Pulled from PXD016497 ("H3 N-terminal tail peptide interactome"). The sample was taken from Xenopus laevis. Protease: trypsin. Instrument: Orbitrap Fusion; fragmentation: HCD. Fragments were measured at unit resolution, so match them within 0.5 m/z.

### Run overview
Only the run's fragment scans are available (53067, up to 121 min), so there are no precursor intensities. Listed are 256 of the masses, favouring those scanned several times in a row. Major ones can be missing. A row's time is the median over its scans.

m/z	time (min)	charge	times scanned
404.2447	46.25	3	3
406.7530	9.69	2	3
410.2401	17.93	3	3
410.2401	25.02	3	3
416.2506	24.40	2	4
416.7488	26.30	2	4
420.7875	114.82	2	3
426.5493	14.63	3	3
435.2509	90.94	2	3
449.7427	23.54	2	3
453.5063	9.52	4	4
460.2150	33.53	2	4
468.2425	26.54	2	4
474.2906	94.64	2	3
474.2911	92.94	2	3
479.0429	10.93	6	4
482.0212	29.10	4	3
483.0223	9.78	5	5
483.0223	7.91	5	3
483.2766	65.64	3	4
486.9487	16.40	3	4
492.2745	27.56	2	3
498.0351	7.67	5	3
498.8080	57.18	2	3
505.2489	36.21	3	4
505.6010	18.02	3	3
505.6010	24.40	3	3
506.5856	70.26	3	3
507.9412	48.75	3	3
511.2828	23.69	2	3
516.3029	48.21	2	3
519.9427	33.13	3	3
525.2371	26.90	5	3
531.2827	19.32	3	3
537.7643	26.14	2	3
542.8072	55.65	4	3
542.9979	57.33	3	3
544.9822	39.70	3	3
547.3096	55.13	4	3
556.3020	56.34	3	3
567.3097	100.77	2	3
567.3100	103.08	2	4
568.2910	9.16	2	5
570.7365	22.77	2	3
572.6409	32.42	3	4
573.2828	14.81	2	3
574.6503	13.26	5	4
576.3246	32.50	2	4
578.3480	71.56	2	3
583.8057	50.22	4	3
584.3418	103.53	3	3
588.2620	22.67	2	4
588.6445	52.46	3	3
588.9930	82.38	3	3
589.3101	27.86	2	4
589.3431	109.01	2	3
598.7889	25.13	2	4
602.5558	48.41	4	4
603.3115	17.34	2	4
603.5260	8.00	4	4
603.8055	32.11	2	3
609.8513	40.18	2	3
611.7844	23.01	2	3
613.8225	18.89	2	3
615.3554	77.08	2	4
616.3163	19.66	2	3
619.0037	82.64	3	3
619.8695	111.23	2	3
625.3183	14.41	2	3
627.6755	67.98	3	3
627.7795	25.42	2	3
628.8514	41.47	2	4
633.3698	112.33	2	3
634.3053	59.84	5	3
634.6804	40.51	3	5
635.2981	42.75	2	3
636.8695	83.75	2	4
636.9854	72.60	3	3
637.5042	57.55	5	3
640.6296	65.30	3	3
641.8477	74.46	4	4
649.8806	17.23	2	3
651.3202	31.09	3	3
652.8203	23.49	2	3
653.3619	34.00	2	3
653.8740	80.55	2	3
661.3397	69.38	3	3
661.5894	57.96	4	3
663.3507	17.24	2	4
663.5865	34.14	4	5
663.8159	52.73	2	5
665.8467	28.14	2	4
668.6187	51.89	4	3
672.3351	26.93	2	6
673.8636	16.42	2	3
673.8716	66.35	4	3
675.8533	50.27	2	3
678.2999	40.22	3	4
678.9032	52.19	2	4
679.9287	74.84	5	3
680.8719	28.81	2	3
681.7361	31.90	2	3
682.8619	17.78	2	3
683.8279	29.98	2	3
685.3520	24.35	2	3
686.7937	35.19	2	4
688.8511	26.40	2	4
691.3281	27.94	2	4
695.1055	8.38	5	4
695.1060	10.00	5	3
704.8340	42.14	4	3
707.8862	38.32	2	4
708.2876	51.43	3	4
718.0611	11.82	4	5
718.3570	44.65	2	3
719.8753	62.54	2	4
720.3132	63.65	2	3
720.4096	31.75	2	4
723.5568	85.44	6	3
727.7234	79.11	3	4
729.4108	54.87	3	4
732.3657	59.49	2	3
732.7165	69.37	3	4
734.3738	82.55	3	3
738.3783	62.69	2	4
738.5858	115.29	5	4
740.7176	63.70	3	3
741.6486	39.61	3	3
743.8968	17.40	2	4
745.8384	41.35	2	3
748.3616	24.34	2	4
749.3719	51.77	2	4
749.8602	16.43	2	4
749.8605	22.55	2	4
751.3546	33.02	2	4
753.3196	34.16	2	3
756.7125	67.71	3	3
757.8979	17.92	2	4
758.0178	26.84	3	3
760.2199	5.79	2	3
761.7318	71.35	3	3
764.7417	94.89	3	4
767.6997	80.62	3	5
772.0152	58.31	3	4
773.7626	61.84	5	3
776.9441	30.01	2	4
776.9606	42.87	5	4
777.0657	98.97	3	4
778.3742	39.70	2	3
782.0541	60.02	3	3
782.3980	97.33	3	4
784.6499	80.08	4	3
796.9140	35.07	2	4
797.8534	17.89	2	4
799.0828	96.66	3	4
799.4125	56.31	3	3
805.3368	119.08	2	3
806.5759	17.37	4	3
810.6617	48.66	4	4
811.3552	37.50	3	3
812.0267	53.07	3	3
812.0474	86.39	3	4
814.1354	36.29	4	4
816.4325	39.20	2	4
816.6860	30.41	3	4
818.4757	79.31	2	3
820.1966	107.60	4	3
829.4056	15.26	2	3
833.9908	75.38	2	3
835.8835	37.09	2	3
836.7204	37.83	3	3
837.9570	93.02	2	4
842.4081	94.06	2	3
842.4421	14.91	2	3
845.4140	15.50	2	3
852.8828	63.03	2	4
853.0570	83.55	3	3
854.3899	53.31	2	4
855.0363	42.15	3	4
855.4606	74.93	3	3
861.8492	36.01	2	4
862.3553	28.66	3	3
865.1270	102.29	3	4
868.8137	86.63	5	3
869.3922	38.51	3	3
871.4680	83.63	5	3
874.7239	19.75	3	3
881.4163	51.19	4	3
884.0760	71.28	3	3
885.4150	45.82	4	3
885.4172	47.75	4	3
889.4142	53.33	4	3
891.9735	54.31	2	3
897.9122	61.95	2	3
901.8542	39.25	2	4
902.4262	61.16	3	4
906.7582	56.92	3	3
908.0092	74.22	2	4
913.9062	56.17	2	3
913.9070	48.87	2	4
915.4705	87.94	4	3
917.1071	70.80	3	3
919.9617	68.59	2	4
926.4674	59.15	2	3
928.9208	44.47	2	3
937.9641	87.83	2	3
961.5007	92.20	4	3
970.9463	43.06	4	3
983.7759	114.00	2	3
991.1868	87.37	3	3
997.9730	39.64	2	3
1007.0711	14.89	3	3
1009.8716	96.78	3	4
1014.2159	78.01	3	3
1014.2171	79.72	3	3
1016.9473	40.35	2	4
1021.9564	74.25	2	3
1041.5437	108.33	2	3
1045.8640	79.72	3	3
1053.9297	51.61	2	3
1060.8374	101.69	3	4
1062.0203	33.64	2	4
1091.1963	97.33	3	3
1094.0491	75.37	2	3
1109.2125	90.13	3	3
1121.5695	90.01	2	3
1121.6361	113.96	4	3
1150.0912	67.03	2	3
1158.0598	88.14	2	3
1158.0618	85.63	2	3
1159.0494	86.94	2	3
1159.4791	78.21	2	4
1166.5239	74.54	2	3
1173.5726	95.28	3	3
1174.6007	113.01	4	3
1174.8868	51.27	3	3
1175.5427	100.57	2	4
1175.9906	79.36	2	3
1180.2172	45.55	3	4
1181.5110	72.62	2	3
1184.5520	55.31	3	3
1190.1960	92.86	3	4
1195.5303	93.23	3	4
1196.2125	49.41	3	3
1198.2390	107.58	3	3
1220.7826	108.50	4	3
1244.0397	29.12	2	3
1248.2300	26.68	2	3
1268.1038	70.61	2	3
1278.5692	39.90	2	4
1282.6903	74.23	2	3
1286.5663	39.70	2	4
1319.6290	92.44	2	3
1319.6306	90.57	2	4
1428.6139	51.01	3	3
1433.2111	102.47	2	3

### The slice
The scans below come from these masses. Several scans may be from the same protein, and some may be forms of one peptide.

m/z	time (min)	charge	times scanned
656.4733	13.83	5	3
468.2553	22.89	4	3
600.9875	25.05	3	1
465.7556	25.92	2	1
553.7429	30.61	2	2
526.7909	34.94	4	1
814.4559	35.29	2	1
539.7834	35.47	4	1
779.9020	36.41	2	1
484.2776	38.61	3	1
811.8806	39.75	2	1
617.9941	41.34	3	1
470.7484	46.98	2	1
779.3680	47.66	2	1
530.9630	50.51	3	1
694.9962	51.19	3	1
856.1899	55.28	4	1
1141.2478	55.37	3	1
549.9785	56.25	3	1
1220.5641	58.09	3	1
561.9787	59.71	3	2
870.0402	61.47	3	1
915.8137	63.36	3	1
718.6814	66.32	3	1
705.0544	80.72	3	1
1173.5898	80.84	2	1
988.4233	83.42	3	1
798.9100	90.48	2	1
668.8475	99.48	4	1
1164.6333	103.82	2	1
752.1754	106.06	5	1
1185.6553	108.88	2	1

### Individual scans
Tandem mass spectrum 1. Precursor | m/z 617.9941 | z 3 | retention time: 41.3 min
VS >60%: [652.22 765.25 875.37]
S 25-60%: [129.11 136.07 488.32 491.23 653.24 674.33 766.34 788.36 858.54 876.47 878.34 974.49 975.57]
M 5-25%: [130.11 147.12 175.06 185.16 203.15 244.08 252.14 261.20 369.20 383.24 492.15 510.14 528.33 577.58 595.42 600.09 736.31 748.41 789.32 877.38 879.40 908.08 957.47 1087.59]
Matched peaks:
875.37: y8
765.25: b8
652.22: b7
876.47: y8 iso1
878.34: b9
788.36: y7
974.49: y9
766.34: b8 iso1
653.24: b7 iso1
674.33: y6
488.32: y4
975.57: y9 iso1
879.40: b9 iso1
789.32: y7 iso1
748.41: y15-18^2+ or b8-17
175.06: y1
252.14: b2
383.24: y3-18 or b8^2+
957.47: y9-17
1087.59: y10
Peptide candidates:
1) NHSQGAGIIVSNGESILR (confident)
Protein: WBP2 N-terminal like S homeolog isoform X1 (wbp2nl.S, A0A8J0V317)

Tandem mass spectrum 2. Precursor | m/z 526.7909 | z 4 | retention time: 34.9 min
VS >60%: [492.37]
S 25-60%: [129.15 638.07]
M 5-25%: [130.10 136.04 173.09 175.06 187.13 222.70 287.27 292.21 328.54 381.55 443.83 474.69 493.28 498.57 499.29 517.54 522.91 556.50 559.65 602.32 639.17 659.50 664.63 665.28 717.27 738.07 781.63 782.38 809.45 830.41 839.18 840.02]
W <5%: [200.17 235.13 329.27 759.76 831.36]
Matched peaks:
492.37: y12^3+ or y8^2+
638.07: y10^2+
664.63: y17^3+
556.50: y9^2+
222.70: y3^2+
136.04: immonium Y
175.06: y1
839.18: y14^2+
559.65: y14^3+
781.63: y13^2+
602.32: a6 or y15^3+
717.27: b7
443.83: y7^2+
287.27: y4^2+
830.41: b8
738.07: y12^2+
831.36: b8 iso1
Peptide candidates:
1) LGEKDSSLYKPALEELRR (confident)
Protein: a variant or close relative of 26S proteasome non-ATPase regulatory subunit 2 (XELAEV_18027426mg, A0A974HKA0)

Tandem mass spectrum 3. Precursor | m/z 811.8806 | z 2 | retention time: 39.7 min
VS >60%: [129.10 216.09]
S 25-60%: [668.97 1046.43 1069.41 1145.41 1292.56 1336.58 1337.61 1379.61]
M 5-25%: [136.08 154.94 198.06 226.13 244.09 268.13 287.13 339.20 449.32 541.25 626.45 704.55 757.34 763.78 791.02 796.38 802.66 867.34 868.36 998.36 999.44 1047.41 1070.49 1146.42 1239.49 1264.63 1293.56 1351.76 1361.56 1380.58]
Matched peaks:
129.10: y1-18
216.09: b2
668.97: y14^2+
1336.58: y14
1069.41: y11
1337.61: y14 iso1
867.34: y9
998.36: y10
796.38: y8
287.13: b3
1070.49: y11 iso1
1239.49: y13
999.44: y10 iso1
868.36: y9 iso1
198.06: b2-18
802.66: parent-18^2+
704.55: y15^2+
449.32: y5
Peptide candidates:
1) SQAPGLAMASMESGGTK (confident)
Protein: Pleiotropic regulator 1 (plrg1.S, A0A1L8HLS8)

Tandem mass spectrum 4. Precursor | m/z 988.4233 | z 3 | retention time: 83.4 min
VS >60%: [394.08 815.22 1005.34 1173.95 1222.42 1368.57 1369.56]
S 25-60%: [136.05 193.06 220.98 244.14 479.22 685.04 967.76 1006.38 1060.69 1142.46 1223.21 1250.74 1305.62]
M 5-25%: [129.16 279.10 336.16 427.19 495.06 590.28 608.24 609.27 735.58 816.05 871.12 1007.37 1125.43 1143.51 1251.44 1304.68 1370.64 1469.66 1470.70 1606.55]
Matched peaks:
1222.42: y22^2+
815.22: y22^3+
1173.95: y21^2+
193.06: a2
1250.74: y23^2+
967.76: y17^2+
136.05: immonium Y
1060.69: y19^2+
220.98: b2
336.16: b3
1125.43: y20^2+
590.28: a6
129.16: y1-18
1606.55: y14
Peptide candidates:
1) GYDQGPPESVVEVGE[-18.0106]FM[+15.9949]HPCEDDVVCK (doubtful)
2) GYDQGPPESVVEVGEFM[+15.9949]HPCED[-18.0106]DVVCK (doubtful)
3) GYDQGPPESVVEVGEFM[+15.9949]HPCEDD[-18.0106]VVCK (doubtful)
Protein: H/ACA ribonucleoprotein complex subunit (gar1.S, A0A1L8HLZ2), if the peptide is right

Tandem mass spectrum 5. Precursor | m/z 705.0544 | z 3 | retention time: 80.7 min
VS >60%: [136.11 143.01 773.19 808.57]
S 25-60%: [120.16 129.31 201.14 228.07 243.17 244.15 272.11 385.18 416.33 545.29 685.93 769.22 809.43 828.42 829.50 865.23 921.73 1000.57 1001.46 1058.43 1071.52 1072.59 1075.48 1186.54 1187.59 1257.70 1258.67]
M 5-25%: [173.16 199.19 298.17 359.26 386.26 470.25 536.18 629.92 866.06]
Matched peaks:
808.57: y16^2+
773.19: y15^2+
143.01: b2
1000.57: y9
272.11: b3
865.23: y17^2+
1257.70: y12
385.18: b4
545.29: y4
1186.54: y11
1001.46: y9 iso1
1071.52: y10
685.93: y13^2+
828.42: y7
921.73: y18^2+
1258.67: y12 iso1
1072.59: y10 iso1
416.33: y3
470.25: a5
536.18: y10^2+
Peptide candidates:
1) AAELIASSLADAGDGLIELRK (confident)
Protein: a variant or close relative of Prohibitin (phb1.S, A0A974H0G9)

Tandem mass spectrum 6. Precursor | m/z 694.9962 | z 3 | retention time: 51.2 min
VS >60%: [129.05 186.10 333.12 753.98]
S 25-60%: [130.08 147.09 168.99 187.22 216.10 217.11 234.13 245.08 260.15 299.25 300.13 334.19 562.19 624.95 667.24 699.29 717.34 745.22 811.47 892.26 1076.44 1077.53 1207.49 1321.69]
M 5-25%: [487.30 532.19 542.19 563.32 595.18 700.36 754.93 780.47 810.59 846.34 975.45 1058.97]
Matched peaks:
333.12: b3
129.05: y1-18
753.98: y13^2+
699.29: y6
234.13: y2
1076.44: y9
147.09: y1
217.11: y2-17
562.19: y5
1207.49: y10
1321.69: y11
216.10: y2-18
700.36: y6 iso1
846.34: y7
810.59: y14^2+
975.45: y8
595.18: y10-18^2+
Peptide candidates:
1) FGQMLGQNMTEFHSQISK (confident)
Protein: Cytoplasmic dynein 1 heavy chain 1 (dync1h1.L, A0A1L8F9X9)

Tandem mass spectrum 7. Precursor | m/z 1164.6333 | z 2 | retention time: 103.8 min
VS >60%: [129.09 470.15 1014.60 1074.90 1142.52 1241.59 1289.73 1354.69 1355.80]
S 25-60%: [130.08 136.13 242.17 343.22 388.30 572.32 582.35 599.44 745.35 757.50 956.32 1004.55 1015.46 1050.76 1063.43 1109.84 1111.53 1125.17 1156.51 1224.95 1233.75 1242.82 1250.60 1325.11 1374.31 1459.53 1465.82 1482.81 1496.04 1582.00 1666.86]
Matched peaks:
1354.69: y14
1014.60: y11
129.09: y1-18
1241.59: y13
470.15: b5-17
1142.52: y12
1355.80: y14 iso1
388.30: y4
1015.46: y11 iso1
242.17: y2-18
1482.81: y15
1582.00: y16
582.35: b6-18
Peptide candidates:
1) SIDNGIFVQLVQGNSPASLAGLK (fairly confident)
Protein: a variant or close relative of Sdcbp protein (sdcbp.S, Q7ZYM5)

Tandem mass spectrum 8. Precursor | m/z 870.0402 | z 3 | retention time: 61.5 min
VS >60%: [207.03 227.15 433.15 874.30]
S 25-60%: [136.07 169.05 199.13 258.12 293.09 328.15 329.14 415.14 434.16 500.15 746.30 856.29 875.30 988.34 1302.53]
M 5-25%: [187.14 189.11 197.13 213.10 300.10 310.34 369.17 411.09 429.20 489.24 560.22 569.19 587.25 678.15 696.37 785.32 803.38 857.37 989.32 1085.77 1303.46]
Matched peaks:
433.15: y4
874.30: b9
207.03: y2
415.14: y4-18
136.07: immonium Y
258.12: b3
875.30: b9 iso1
856.29: b9-18
1302.53: b13
434.16: y4 iso1
569.19: b6-18
189.11: y2-18
803.38: b8
1303.46: b13 iso1
785.32: b8-18
587.25: b6
Peptide candidates:
1) AADVTESEAPDSEPVYEAADQPETS (fairly confident)
Protein: Hsp90 co-chaperone Cdc37 (cdc37.S, Q8AVN8)

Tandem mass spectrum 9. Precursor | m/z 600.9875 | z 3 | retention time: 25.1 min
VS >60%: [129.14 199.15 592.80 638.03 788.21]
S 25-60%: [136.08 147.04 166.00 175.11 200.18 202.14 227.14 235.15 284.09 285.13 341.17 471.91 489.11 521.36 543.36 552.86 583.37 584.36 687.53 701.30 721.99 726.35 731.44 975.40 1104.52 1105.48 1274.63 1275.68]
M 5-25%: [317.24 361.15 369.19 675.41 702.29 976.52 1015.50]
Matched peaks:
199.15: a2
788.21: y14^2+
638.03: y11^2+
129.14: y1-18
147.04: y1
687.53: y12^2+
227.14: b2
1274.63: y11
584.36: b6
552.86: y9^2+
1104.52: y9
975.40: y8
721.99: y13-18^2+
341.17: b3
369.19: y9^3+
Peptide candidates:
1) ILNSVGIETDQQRAEK (confident)
Protein: Large ribosomal subunit protein P2 (rplp2.S, Q6GQC6)

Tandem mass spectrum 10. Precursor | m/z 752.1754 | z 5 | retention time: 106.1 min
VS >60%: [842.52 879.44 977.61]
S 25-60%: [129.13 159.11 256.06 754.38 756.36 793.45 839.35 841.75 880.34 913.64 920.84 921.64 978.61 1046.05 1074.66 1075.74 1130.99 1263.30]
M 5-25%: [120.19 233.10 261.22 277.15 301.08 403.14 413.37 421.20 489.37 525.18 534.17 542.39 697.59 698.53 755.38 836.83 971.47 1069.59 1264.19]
Matched peaks:
977.61: y15^2+
879.44: y21^3+
1074.66: y17^2+
920.84: y14^2+
159.11: immonium W
839.35: y13^2+
841.75: y20^3+
1046.05: y16^2+
754.38: y18^3+
256.06: b2-18
129.13: y1-18
1130.99: y18^2+
534.17: b4
120.19: immonium F
403.14: b3-18
421.20: b3
Peptide candidates:
1) WSFLQGQDSAIFDLGHLYEEYQGRLQEELRK picked at isotope +1 (fairly confident)

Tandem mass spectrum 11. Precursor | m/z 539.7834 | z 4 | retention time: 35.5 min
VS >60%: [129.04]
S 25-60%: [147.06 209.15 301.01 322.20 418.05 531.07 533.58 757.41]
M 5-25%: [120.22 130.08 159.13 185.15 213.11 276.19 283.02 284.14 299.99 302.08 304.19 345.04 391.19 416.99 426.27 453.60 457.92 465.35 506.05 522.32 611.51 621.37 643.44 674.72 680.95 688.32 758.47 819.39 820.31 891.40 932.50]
Matched peaks: nothing assigned
Peptide candidates: none found

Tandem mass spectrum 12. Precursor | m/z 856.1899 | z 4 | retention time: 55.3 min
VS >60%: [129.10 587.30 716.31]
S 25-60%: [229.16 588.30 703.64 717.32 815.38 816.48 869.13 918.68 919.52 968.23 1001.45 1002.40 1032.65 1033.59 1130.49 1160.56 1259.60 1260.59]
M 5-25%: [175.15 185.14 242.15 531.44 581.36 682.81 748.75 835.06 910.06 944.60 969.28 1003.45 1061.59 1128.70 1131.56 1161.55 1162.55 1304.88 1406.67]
Matched peaks:
716.31: y6
587.30: y5
1001.45: y9
918.68: b18^2+
869.13: b17^2+
1032.65: b20^2+
1002.40: y9 iso1
1130.49: y10
815.38: y7
968.23: b19^2+
717.32: y6 iso1
1160.56: b11-18
1259.60: y11
1131.56: y10 iso1
1406.67: y26^2+
944.60: y8
242.15: b2
175.15: y1
Peptide candidates:
1) IKPGTNHVAFISAQNTGVVEVEEGEVEGNQLR (confident)
Protein: THAP-type domain-containing protein (thap4.S, A0A974CUM3)

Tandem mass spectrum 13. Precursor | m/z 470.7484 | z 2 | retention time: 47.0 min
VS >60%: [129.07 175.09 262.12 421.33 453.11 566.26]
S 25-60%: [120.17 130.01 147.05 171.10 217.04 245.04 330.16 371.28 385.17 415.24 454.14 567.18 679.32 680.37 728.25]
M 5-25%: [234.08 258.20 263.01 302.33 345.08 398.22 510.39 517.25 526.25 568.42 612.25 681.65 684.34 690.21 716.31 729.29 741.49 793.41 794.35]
Matched peaks:
566.26: y4
453.11: y3
262.12: b2
175.09: y1
679.32: y5
567.18: y4 iso1
454.14: y3 iso1
245.04: b2-17
793.41: y6
234.08: a2
794.35: y6 iso1
Peptide candidates:
1) FNILYDR (fairly confident)
Protein: COP9 signalosome complex subunit 6 (cops6, Q6NUC2)

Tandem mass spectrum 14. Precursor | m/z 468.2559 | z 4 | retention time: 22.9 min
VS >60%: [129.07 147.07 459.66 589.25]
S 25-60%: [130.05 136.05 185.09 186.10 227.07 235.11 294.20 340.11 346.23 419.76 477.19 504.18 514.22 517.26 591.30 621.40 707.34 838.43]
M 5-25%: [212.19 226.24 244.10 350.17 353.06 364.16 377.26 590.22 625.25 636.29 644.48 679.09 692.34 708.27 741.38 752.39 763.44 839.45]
Matched peaks:
129.07: y1-18
147.07: y1
838.43: y7
419.76: y7^2+
235.11: b2
477.19: b4
517.26: b9^2+
514.22: y4
377.26: y3
839.45: y7 iso1
364.16: b3
679.09: b12^2+
741.38: y6
Peptide candidates:
1) HPELVDKNVPNLHVMK (confident)
Protein: a variant or close relative of Small ribosomal subunit protein eS10 (rps10, Q07254)

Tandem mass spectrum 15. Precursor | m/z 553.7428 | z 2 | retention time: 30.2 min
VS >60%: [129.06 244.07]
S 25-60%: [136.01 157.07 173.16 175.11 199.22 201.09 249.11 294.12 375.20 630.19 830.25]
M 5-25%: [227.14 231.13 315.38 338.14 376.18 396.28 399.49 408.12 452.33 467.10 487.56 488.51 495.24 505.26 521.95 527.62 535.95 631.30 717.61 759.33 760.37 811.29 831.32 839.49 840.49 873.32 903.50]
Matched peaks:
830.25: y6
630.19: y4
157.07: y1-18
249.11: a2
175.11: y1
136.01: immonium Y
338.14: y2
467.10: y3
759.33: y5
831.32: y6 iso1
Peptide candidates:
1) EFAEYEYR (confident)
Protein: Protein LSM14 homolog A-B (lsm14a-b, Q8AVJ2)

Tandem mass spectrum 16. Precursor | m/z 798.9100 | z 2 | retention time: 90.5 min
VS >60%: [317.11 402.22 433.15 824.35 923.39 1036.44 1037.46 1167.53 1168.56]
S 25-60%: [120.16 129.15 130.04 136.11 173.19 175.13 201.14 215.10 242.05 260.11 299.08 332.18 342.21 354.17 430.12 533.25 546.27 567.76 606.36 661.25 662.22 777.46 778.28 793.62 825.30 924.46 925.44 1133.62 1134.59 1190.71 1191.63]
Matched peaks:
824.35: y7
1167.53: y10
317.11: b4
923.39: y8
1036.44: y9
433.15: y4
924.46: y8 iso1
136.11: immonium Y
825.30: y7 iso1
661.25: y6
242.05: b3-18
430.12: b5
546.27: y5
299.08: b4-18
260.11: b3
332.18: y3
533.25: a6
Peptide candidates:
1) GAMGIMLVYDITNAK (confident)
Protein: small monomeric GTPase (rab10.L, Q6PAW9)

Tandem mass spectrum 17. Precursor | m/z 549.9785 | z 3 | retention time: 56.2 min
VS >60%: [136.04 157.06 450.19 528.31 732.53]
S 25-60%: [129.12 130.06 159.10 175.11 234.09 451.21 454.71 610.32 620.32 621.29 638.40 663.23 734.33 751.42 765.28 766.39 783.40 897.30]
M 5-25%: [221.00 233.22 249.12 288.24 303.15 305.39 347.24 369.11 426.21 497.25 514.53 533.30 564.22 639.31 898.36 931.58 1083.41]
Matched peaks:
732.53: y12^2+
136.04: immonium Y
157.06: a2
129.12: y1-18
620.32: b6-18
638.40: b6
751.42: b7 or b13^2+
734.33: y6
234.09: y2
159.10: immonium W
897.30: y7
533.30: y4
639.31: b6 iso1
898.36: y7 iso1
347.24: y3
Peptide candidates:
1) ALSRPILYSNWLSK (confident)
Protein: Cytoplasmic dynein 1 heavy chain 1 (dync1h1.L, A0A1L8F9X9)

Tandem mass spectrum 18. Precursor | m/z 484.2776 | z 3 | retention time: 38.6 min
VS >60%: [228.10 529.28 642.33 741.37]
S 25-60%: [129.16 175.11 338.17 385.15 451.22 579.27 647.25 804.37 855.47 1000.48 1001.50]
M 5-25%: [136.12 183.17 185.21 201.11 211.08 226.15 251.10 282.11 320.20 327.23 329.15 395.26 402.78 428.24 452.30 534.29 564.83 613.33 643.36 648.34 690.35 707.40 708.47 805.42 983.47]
Matched peaks:
451.22: y3 or b4
338.17: y2
579.27: y4
804.37: y6
1000.48: y8 or b9
175.11: y1
647.25: b6
402.78: y6^2+
320.20: y2-18
428.24: b8-17^2+ or b8-18^2+
136.12: immonium Y
805.42: y6 iso1
983.47: y8-17 or b9-17
201.11: b2
690.35: y5-17
226.15: b4^2+ or y3^2+
648.34: b6 iso1
707.40: y5
Peptide candidates:
1) ISLHPVPQQLYR (confident)
Protein: Arylsulfatase family member H L homeolog isoform X1 (arsh.L, A0A8J1M5I1)

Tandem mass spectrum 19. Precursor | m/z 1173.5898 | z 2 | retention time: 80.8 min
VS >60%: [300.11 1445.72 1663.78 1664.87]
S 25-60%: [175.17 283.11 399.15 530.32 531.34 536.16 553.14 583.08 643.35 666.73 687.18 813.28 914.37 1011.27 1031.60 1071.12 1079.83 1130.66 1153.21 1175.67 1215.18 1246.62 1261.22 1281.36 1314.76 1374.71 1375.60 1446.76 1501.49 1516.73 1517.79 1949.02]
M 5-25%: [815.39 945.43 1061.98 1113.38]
Matched peaks:
1664.87: y15 iso1
1663.78: y15
1445.72: y13
300.11: b3
1031.60: y9
1374.71: y12
553.14: b6-17
1446.76: y13 iso1
399.15: b4
530.32: y4
1516.73: y14
643.35: y5
813.28: b8-17
1130.66: y10
1375.60: y12 iso1
283.11: b3-17
175.17: y1
815.39: y7
Peptide candidates:
1) NGQVGNIFAAEDVSETALNIQR (confident)
Protein: Vitellogenin B1 (vtg b1, Q7SZF6)

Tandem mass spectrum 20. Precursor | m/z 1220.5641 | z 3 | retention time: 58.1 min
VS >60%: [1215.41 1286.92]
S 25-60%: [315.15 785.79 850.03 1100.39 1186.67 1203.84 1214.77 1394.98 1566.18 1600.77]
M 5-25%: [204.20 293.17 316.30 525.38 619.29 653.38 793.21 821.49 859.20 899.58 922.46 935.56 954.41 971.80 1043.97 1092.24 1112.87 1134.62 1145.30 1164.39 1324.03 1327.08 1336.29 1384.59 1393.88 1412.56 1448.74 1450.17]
Matched peaks:
315.15: y3 or b3
1214.77: parent-18^3+
850.03: y15^2+
1393.88: y25^2+
922.46: y9
1384.59: y25-18^2+
1164.39: y21^2+
1327.08: y24-18^2+
821.49: y8
1043.97: y29^3+
899.58: y16^2+
653.38: y6
1336.29: y24^2+
1448.74: y26-18^2+
Peptide candidates:
1) QGEESGSAQDTENLEGETVEFQEDKTPAPLQPAK (fairly confident)
Protein: Protein LYRIC isoform X1 (mtdh.L, A0A1L8FZL5)

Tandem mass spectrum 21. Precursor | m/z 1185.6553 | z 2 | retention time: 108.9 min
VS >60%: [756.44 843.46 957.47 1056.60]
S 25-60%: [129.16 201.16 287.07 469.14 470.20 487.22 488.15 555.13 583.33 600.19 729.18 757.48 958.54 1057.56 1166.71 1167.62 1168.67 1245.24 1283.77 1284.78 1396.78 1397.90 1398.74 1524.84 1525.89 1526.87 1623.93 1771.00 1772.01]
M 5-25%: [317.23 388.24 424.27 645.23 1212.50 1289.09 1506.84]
Matched peaks:
957.47: y10 or b9-17
843.46: y9
756.44: y8
1056.60: y11
1283.77: y13
1396.78: y14
1525.89: y15 iso1
1524.84: y15
470.20: b5-17
129.16: y1-18
583.33: b6-17
1623.93: y16
1057.56: y11 iso1
469.14: b5-18
1397.90: y14 iso1
1772.01: y17 iso1
1284.78: y13 iso1
1168.67: b11-18
201.16: b2
757.48: y8 iso1
600.19: b6
487.22: b5
1771.00: y17
1506.84: y15-18
388.24: y4
317.23: y3
Peptide candidates:
1) SIDNGIFVQLVQVNSPASLAGLK (confident)
Protein: Sdcbp protein (sdcbp.S, Q7ZYM5)

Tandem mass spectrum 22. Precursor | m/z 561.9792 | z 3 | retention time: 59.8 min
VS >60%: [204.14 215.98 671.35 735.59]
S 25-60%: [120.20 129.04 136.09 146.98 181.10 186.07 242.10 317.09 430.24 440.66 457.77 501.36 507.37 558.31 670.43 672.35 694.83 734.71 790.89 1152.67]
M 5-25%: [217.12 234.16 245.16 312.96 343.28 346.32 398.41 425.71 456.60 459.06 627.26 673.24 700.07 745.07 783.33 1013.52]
Matched peaks:
215.98: b2
671.35: y7
204.14: y2
558.31: y6
734.71: y14^2+
670.43: y13^2+
501.36: y5
129.04: y1-18
146.98: y1
507.37: b9^2+
672.35: y7 iso1
186.07: y2-18
317.09: y3 or a3
430.24: y4
457.77: b8^2+
627.26: a6
1013.52: b9
Peptide candidates:
1) SQEGRPMQVIGALIGK (confident)
Protein: COP9 signalosome complex subunit 6 (cops6, Q6NUC2)

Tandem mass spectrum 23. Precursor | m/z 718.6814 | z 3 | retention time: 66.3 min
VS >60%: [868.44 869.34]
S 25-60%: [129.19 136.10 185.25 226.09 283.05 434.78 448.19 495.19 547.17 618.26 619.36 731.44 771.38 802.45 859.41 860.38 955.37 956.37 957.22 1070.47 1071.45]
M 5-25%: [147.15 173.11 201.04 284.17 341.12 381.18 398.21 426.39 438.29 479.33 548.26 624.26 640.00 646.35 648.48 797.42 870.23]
Matched peaks:
868.44: y8
869.34: y8 iso1
859.41: b8
1070.47: y10
434.78: y8^2+
618.26: b5
136.10: immonium Y
495.19: y5
731.44: b6
547.17: b4
448.19: b3
802.45: b7
771.38: y7
860.38: b8 iso1
955.37: y9
283.05: a2
1071.45: y10 iso1
147.15: y1
624.26: y6
648.48: y12^2+
548.26: b4 iso1
381.18: y3
438.29: y4
Peptide candidates:
1) YFHVAIAGPQDSPFEGGSFK (confident)
Protein: UBC core domain-containing protein (XELAEV_18021232mg, A0A974DBC4)

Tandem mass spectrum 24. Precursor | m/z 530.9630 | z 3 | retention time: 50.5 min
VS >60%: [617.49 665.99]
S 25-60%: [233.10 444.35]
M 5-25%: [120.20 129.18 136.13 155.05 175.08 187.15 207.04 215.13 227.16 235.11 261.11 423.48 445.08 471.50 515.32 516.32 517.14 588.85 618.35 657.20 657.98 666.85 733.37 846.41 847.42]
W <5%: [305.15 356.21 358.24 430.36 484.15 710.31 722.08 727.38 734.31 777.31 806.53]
Matched peaks:
665.99: y13^2+
617.49: y12^2+
444.35: y13^3+
233.10: a2
588.85: y11^2+
175.08: y1
515.32: y10^2+
120.20: immonium F
657.20: y13-18^2+ or y13-17^2+
846.41: b9-18
261.11: b2
727.38: y6
484.15: y4
358.24: b3
Peptide candidates:
1) FLPGFSSGASRLPVR (confident)
Protein: Vitellogenin B1 (vtg b1, Q7SZF6)

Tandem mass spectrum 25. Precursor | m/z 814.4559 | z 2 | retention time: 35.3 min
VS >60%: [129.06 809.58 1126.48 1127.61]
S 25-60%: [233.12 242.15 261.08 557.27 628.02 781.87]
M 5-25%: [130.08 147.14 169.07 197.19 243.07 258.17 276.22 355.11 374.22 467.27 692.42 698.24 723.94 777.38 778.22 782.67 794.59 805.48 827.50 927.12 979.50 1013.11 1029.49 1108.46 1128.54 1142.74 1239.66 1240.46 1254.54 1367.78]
Matched peaks:
1126.48: y10
129.06: y1-18
1127.61: y10 iso1
261.08: b2
557.27: y5
233.12: a2
628.02: y11^2+
805.48: parent-18^2+
258.17: y2-18
147.14: y1
374.22: b3
1108.46: y10-18
1367.78: y12
1239.66: b11
1029.49: y9
276.22: y2
1254.54: y11
Peptide candidates:
1) FLLKPTQNEPAIEK (confident)
Protein: Vitellogenin B1 (vtg b1, Q7SZF6)

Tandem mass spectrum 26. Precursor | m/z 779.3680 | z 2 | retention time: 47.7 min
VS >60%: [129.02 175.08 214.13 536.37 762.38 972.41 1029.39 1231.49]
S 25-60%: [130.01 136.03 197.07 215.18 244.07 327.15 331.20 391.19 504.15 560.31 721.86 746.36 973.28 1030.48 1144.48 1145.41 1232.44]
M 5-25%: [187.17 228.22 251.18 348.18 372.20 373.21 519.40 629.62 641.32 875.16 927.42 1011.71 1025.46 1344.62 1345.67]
Matched peaks:
1029.39: y9
214.13: b2
1231.49: y11
175.08: y1
972.41: y8
1144.48: y10
1030.48: y9 iso1
1145.41: y10 iso1
331.20: y3
746.36: y6
1232.44: y11 iso1
327.15: b3
197.07: b2-17
560.31: y5
973.28: y8 iso1
1344.62: y12
1345.67: y12 iso1
Peptide candidates:
1) VNLSDGPEWNDGVR (confident)
Protein: RRM domain-containing protein (sfpq.S, A0A974DIL1)

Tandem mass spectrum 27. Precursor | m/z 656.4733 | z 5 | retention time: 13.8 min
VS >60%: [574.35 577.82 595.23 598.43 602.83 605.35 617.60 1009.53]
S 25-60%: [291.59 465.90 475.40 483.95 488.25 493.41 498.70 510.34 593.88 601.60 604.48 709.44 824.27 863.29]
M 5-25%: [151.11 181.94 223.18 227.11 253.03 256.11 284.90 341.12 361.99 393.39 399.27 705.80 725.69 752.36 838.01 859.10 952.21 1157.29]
Matched peaks: nothing assigned
Peptide candidates: none found

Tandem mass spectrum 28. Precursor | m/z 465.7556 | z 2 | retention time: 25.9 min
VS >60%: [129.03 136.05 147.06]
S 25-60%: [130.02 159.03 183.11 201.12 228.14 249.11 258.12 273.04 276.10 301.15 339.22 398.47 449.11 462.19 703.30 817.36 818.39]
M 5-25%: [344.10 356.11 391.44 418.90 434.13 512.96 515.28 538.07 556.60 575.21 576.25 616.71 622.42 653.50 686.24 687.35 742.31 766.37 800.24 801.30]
Matched peaks:
129.03: y1-18
147.06: y1
462.19: y3
228.14: b2
159.03: immonium W
276.10: y2
817.36: y6
703.30: y5
575.21: y4
686.24: y5-17
356.11: b3
800.24: y6-17
766.37: b6-18
Peptide candidates:
1) LNQIWEK (confident)
Protein: Alpha-2-macroglobulin receptor-associated protein (XELAEV_18005070mg, A0A974DWL7)

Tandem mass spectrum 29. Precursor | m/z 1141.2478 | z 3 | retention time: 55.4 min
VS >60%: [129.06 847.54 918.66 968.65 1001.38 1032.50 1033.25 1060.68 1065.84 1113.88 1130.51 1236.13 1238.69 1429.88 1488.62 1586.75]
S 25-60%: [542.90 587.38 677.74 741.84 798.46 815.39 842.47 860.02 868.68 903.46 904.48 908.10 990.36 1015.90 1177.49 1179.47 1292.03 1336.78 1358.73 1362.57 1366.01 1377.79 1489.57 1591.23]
Same neutral mass as scan 12, in a different charge state and at about the same time. Shared peaks include that scan's b20^2+, y5, y7, y9 and y10.
Matched peaks:
847.54: b8
1130.51: y10
1586.75: y14
918.66: b18^2+ or b9
1001.38: y9
1032.50: b20^2+
815.39: y7
587.38: y5
1179.47: y22^2+
1336.78: b13
1591.23: y30^2+
1358.73: y12
Peptide candidates:
1) IKPGTNHVAFISAQNTGVVEVEEGEVEGNQLR (fairly confident)
Protein: THAP-type domain-containing protein (thap4.S, A0A974CUM3)

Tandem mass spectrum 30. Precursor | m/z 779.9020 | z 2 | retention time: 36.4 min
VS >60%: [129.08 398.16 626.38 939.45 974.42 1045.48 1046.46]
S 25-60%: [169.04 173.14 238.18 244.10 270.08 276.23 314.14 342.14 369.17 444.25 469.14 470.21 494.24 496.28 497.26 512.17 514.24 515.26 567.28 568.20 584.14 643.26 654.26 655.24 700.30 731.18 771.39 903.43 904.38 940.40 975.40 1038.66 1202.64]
Matched peaks:
1045.48: y11
1046.46: y11 iso1
398.16: b5-17
974.42: y10
444.25: y4-18
903.43: y9
244.10: y2 or b3
496.28: b6-18
514.24: b6
173.14: b2
904.38: y9 iso1
567.28: b7-18
975.40: y10 iso1
Peptide candidates:
1) TAAGNVAAGAAQNAFKP (fairly confident)
Protein: Secretory carrier-associated membrane protein (scamp3.L, Q6DDF8)

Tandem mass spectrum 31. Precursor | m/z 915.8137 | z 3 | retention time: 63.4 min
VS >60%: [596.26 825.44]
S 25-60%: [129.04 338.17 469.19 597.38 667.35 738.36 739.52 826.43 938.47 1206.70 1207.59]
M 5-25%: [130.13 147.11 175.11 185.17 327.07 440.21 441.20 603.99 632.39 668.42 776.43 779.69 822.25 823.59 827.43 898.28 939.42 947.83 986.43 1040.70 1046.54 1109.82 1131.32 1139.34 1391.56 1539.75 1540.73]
Matched peaks:
596.26: y5
825.44: y8
667.35: y6
826.43: y8 iso1
1206.70: y12
738.36: y7
338.17: b3
469.19: b4
938.47: y9
597.38: y5 iso1
776.43: b7
823.59: y16^2+
603.99: y12^2+
175.11: y1
986.43: b9
939.42: y9 iso1
441.20: a4
668.42: y6 iso1
1139.34: y22^2+
1539.75: b14
1540.73: b14 iso1
Peptide candidates:
1) LSHMPPLPLNPNNNPGNLSAAPPVQR (confident)
Protein: B-cell lymphoma 9 (Bcl9, D0EUZ9)

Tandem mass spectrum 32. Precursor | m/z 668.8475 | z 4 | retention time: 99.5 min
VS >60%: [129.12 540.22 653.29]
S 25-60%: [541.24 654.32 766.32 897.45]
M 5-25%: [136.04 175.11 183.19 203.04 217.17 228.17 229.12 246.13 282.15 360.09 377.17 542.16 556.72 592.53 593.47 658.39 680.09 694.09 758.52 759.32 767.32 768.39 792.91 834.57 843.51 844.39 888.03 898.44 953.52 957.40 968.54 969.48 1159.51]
Matched peaks: nothing assigned
Peptide candidates: not identified

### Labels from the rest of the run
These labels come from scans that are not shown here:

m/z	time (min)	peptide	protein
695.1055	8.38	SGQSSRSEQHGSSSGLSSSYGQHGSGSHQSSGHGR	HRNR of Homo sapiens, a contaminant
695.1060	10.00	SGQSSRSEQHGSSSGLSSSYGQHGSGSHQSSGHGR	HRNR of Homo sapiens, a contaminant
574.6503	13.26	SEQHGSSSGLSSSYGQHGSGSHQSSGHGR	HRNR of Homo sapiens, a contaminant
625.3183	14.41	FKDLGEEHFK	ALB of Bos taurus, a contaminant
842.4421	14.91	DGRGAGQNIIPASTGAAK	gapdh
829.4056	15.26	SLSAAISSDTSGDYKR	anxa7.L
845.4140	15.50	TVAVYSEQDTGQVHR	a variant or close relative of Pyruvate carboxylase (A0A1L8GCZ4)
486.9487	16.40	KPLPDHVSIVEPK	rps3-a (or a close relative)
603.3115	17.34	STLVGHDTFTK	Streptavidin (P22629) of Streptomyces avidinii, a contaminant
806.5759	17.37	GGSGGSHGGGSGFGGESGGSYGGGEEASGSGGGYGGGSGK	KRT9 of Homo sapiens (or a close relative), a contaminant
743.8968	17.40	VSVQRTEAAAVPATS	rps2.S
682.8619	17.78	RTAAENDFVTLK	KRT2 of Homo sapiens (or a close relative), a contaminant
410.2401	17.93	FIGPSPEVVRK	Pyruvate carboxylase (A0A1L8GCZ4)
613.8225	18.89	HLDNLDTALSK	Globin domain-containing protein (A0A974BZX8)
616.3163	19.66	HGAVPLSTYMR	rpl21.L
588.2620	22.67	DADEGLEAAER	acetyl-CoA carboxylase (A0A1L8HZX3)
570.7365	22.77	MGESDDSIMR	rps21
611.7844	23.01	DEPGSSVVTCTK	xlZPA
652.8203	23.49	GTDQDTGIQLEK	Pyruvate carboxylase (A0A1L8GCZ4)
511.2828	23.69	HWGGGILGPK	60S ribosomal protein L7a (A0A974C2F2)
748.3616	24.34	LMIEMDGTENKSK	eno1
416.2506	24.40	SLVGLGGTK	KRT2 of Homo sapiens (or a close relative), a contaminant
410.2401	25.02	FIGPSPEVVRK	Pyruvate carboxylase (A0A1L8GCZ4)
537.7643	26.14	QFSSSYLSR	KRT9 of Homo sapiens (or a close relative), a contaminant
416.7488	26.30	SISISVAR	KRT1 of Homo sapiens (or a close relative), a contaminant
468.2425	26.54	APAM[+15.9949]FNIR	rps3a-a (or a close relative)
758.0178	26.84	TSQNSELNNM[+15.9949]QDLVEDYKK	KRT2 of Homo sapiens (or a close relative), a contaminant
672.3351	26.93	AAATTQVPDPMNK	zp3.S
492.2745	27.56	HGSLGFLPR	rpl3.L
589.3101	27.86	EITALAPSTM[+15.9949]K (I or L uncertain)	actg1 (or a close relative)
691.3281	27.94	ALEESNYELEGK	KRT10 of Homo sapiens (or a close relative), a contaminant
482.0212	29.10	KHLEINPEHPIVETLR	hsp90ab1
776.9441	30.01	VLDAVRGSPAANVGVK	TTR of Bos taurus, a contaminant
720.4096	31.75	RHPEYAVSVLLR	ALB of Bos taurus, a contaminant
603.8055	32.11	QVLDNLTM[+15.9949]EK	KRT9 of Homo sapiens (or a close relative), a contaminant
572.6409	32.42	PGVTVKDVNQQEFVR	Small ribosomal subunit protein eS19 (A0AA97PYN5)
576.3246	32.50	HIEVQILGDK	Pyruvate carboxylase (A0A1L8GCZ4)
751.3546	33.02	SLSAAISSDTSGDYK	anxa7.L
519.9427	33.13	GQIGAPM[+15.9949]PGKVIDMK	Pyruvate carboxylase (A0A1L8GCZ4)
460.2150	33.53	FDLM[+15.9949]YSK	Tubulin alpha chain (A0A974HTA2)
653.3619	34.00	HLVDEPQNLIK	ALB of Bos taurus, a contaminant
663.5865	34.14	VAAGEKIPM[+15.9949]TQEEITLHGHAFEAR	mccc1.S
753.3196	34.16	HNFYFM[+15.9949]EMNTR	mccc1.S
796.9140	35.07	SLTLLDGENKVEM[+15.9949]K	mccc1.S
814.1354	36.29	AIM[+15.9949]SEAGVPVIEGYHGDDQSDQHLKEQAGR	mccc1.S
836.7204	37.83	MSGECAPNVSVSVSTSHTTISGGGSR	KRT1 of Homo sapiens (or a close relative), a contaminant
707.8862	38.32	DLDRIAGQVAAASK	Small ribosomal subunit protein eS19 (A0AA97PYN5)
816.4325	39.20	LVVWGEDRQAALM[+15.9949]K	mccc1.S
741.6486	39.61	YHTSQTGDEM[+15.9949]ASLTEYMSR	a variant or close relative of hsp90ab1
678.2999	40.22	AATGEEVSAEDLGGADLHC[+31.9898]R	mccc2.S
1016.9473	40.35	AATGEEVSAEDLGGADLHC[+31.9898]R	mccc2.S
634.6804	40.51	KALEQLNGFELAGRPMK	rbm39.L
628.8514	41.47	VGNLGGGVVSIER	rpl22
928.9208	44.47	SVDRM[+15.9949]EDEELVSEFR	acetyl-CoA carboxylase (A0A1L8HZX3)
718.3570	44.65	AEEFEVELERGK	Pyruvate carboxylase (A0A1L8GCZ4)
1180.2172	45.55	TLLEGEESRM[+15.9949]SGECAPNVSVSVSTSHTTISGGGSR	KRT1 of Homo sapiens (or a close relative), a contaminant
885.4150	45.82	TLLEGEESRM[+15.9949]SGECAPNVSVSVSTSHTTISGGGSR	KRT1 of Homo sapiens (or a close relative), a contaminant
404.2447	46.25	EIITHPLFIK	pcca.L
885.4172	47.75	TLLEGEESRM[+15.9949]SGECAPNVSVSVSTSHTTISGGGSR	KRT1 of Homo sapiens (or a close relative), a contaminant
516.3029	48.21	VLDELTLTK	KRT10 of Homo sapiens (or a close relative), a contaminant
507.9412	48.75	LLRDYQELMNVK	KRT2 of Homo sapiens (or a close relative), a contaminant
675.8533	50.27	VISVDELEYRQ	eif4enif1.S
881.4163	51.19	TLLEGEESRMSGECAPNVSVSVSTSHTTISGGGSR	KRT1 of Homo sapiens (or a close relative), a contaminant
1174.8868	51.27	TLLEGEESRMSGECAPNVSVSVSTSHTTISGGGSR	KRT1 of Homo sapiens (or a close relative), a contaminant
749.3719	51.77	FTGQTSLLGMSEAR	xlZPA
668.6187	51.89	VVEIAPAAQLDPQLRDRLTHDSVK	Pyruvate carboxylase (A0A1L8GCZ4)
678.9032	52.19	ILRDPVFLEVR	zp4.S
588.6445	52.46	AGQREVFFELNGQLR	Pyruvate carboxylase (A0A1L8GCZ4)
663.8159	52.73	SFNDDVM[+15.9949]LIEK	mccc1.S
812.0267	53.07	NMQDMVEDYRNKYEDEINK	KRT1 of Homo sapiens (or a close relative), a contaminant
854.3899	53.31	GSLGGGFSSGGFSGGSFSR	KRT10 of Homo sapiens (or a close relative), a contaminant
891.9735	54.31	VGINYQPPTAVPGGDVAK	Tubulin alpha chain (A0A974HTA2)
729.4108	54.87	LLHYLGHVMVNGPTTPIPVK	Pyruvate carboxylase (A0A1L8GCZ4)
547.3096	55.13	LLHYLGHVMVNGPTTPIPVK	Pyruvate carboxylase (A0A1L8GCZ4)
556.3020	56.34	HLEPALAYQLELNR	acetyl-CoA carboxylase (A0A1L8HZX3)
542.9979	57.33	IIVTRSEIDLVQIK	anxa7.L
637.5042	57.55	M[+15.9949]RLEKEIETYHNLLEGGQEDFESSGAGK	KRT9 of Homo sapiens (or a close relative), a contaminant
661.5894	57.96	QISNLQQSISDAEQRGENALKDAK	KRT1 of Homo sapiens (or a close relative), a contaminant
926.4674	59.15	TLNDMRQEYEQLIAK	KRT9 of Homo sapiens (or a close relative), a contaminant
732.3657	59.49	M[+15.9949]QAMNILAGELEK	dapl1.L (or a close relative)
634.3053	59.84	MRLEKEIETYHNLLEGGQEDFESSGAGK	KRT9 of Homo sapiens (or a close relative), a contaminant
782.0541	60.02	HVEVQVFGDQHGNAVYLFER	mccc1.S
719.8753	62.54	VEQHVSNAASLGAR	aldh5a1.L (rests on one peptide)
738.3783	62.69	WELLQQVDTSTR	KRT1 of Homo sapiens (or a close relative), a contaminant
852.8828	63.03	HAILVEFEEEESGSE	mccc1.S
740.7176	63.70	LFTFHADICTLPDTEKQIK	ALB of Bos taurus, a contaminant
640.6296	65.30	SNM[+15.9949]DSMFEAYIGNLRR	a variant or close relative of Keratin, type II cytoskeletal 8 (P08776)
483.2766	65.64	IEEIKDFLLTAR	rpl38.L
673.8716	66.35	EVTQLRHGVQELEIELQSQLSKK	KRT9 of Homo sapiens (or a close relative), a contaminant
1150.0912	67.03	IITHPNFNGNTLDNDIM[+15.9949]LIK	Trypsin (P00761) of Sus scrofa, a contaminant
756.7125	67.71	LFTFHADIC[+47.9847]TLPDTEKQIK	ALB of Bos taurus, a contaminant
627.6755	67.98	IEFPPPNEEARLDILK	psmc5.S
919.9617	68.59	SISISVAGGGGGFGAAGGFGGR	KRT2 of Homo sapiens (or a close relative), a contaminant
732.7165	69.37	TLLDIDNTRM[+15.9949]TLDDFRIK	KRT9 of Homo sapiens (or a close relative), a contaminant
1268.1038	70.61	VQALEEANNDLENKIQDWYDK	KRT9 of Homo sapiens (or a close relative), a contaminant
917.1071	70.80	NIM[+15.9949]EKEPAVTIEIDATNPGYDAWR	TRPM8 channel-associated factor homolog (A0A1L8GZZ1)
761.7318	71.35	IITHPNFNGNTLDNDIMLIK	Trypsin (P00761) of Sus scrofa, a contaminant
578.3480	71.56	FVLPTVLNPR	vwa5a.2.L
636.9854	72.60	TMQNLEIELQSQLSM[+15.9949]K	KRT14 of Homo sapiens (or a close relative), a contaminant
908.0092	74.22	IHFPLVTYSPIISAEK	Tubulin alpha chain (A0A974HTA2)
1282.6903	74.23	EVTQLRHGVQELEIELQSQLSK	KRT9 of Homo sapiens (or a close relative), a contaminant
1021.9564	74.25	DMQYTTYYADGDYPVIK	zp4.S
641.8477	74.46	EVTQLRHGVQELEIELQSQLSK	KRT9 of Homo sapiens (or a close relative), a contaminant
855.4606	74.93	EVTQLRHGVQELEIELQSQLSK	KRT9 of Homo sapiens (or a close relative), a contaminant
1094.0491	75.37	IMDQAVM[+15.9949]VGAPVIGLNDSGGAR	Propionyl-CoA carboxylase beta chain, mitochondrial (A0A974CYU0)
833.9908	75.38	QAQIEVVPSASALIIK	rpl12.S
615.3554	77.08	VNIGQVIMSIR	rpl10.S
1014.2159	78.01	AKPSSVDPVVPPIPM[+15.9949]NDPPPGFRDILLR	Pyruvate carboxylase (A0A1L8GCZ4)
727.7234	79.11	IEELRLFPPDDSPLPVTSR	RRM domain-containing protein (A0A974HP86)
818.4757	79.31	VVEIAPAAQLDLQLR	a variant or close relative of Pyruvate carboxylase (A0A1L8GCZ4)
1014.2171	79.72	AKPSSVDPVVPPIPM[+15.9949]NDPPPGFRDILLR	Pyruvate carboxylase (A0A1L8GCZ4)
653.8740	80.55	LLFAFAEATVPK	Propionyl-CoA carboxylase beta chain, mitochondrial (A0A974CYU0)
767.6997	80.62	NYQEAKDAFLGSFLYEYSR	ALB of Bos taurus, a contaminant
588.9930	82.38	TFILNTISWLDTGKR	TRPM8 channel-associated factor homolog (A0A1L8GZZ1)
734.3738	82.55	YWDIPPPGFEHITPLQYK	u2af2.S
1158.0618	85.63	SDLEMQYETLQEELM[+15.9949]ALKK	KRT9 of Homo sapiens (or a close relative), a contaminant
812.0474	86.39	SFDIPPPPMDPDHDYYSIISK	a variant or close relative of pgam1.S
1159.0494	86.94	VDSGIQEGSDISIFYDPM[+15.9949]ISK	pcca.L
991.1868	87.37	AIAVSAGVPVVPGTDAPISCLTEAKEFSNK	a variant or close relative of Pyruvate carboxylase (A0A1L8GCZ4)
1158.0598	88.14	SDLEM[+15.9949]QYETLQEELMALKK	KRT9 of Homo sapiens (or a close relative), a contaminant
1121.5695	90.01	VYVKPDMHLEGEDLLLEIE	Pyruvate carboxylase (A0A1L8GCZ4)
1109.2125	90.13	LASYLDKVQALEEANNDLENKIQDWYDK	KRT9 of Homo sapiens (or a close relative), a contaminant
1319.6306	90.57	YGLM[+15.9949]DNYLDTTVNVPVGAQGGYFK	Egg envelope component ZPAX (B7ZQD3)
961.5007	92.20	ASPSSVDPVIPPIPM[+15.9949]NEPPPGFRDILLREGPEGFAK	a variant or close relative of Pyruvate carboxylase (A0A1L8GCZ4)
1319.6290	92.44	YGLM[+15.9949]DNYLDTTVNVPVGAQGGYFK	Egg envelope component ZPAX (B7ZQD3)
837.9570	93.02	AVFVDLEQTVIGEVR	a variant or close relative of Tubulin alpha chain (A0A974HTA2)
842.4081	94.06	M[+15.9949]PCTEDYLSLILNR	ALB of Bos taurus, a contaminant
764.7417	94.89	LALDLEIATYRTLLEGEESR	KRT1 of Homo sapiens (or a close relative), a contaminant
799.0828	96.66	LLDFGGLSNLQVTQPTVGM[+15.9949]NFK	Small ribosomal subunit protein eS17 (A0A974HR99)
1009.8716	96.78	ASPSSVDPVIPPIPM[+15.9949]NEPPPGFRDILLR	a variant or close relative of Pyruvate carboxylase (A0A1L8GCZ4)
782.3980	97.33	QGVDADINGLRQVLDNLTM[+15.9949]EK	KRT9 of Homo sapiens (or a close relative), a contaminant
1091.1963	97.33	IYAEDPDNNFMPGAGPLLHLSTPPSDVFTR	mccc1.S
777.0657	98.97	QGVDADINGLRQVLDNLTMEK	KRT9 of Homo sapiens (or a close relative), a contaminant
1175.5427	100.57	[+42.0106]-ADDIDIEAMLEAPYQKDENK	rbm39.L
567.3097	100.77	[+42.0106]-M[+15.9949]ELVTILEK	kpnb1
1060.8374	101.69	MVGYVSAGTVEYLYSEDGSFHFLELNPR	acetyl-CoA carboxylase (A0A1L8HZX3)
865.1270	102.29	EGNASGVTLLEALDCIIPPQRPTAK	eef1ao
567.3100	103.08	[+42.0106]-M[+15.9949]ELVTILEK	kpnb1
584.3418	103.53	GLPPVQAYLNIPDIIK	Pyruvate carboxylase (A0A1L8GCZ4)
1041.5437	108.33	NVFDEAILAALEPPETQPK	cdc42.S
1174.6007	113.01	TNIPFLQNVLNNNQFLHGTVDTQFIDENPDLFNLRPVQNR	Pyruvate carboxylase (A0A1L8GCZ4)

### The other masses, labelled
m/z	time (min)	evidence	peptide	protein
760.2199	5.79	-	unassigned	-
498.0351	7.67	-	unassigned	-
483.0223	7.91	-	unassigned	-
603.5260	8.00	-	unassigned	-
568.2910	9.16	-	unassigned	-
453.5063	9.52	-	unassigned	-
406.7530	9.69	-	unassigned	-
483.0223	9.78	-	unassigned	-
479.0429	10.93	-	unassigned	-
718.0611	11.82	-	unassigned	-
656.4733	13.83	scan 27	unassigned	-
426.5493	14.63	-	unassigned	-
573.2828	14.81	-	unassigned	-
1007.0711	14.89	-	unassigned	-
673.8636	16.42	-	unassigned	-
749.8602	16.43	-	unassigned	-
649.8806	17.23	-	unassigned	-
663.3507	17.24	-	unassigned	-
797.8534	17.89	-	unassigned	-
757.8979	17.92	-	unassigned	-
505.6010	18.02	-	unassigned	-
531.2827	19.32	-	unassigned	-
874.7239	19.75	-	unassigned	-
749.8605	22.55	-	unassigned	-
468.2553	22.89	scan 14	HPELVDKNVPNLHVMK	a variant or close relative of rps10
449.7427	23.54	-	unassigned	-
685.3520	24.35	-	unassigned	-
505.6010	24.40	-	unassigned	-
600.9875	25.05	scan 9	ILNSVGIETDQQRAEK	rplp2.S
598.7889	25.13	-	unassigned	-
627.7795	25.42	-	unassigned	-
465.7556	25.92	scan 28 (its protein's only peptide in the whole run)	LNQIWEK	Alpha-2-macroglobulin receptor-associated protein (A0A974DWL7) (rests on one peptide)
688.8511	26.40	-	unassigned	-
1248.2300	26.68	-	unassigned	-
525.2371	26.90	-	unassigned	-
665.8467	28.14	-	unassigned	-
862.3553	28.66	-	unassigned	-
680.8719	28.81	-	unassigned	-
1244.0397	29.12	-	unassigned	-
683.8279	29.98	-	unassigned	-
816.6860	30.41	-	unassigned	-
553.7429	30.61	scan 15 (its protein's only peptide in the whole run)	EFAEYEYR	lsm14a-b (rests on one peptide)
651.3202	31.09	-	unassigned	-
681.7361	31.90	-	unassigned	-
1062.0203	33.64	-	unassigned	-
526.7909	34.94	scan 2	LGEKDSSLYKPALEELRR	a variant or close relative of 26S proteasome non-ATPase regulatory subunit 2 (A0A974HKA0)
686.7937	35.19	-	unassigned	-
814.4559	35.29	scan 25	FLLKPTQNEPAIEK	vtg b1
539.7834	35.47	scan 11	unassigned	-
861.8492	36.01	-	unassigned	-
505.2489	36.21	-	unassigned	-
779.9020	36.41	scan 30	TAAGNVAAGAAQNAFKP	scamp3.L
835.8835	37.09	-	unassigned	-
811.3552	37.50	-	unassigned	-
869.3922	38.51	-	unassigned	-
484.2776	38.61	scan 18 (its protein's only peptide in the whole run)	ISLHPVPQQLYR	arsh.L (rests on one peptide)
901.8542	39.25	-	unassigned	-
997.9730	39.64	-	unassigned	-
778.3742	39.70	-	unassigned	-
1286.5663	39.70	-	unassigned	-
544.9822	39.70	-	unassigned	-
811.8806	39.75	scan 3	SQAPGLAMASMESGGTK	plrg1.S
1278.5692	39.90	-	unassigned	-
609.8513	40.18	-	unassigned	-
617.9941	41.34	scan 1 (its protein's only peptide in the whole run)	NHSQGAGIIVSNGESILR	wbp2nl.S (rests on one peptide)
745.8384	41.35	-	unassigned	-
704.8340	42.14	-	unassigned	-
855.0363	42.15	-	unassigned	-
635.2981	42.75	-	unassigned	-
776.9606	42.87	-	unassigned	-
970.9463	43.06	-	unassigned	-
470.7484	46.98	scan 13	FNILYDR	cops6
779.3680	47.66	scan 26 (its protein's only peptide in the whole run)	VNLSDGPEWNDGVR	sfpq.S (rests on one peptide)
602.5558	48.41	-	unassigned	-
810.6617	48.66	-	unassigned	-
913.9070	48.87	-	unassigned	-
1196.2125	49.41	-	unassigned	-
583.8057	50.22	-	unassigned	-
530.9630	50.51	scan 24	FLPGFSSGASRLPVR	vtg b1
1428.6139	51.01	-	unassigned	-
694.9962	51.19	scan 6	FGQMLGQNMTEFHSQISK	dync1h1.L
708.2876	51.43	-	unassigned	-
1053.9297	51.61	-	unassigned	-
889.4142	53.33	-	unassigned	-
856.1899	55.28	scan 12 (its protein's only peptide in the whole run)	IKPGTNHVAFISAQNTGVVEVEEGEVEGNQLR	thap4.S (rests on one peptide)
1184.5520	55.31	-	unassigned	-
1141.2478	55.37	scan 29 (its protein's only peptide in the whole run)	IKPGTNHVAFISAQNTGVVEVEEGEVEGNQLR	thap4.S (rests on one peptide)
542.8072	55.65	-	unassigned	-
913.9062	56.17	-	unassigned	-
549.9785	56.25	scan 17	ALSRPILYSNWLSK	dync1h1.L
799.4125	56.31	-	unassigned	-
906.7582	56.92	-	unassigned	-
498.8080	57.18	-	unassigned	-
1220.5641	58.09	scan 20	QGEESGSAQDTENLEGETVEFQEDKTPAPLQPAK	mtdh.L
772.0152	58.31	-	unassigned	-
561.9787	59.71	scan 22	SQEGRPMQVIGALIGK	cops6
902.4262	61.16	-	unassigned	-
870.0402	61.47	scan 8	AADVTESEAPDSEPVYEAADQPETS	cdc37.S
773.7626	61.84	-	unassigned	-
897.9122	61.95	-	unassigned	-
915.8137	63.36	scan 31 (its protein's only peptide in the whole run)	LSHMPPLPLNPNNNPGNLSAAPPVQR	Bcl9 (rests on one peptide)
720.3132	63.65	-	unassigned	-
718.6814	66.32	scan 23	YFHVAIAGPQDSPFEGGSFK	UBC core domain-containing protein (A0A974DBC4)
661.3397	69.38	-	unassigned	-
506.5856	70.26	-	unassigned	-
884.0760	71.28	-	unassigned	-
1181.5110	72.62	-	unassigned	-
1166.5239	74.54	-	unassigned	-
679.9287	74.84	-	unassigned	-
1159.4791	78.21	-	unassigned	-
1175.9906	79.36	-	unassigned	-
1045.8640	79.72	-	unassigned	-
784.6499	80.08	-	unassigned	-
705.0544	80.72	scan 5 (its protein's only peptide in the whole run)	AAELIASSLADAGDGLIELRK	a variant or close relative of phb1.S (rests on one peptide)
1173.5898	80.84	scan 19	NGQVGNIFAAEDVSETALNIQR	vtg b1
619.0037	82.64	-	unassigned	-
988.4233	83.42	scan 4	GYDQGPPESVVEVGE[-18.0106]FM[+15.9949]HPCEDDVVCK (only a guess)	gar1.S, if the peptide is right
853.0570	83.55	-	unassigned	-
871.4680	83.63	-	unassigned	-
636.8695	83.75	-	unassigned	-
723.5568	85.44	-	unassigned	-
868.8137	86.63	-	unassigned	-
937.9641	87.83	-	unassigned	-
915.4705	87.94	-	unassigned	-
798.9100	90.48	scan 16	GAMGIMLVYDITNAK	rab10.L
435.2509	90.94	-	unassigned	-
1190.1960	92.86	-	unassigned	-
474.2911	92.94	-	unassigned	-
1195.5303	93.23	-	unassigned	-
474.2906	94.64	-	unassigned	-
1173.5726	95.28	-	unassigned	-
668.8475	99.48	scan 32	unassigned	-
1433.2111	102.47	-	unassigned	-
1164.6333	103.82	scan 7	SIDNGIFVQLVQGNSPASLAGLK	a variant or close relative of sdcbp.S
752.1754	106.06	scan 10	WSFLQGQDSAIFDLGHLYEEYQGRLQEELRK picked at isotope +1	-
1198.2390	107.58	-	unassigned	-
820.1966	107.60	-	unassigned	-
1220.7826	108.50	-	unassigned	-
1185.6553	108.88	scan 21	SIDNGIFVQLVQVNSPASLAGLK	sdcbp.S
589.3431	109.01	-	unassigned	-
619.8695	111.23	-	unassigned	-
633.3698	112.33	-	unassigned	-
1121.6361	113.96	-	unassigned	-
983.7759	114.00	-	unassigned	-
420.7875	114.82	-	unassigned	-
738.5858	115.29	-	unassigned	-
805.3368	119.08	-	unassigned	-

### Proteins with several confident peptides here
- Scans 6 and 17: 2 peptides of Cytoplasmic dynein 1 heavy chain 1 (dync1h1.L, A0A1L8F9X9). These scans cover residues 1130-1147 and 2865-2878 of its 4645 residues.
- Scans 7 and 21: 2 peptides of Sdcbp protein (sdcbp.S, Q7ZYM5) or of its close relatives.
- Scans 13 and 22: 2 peptides of COP9 signalosome complex subunit 6 (cops6, Q6NUC2). These scans cover residues 51-66 and 300-306 of its 318 residues.
- Scans 19, 24 and 25: 3 peptides of Vitellogenin B1 (vtg b1, Q7SZF6). These scans cover residues 113-134, 499-513 and 1027-1040 of its 1817 residues.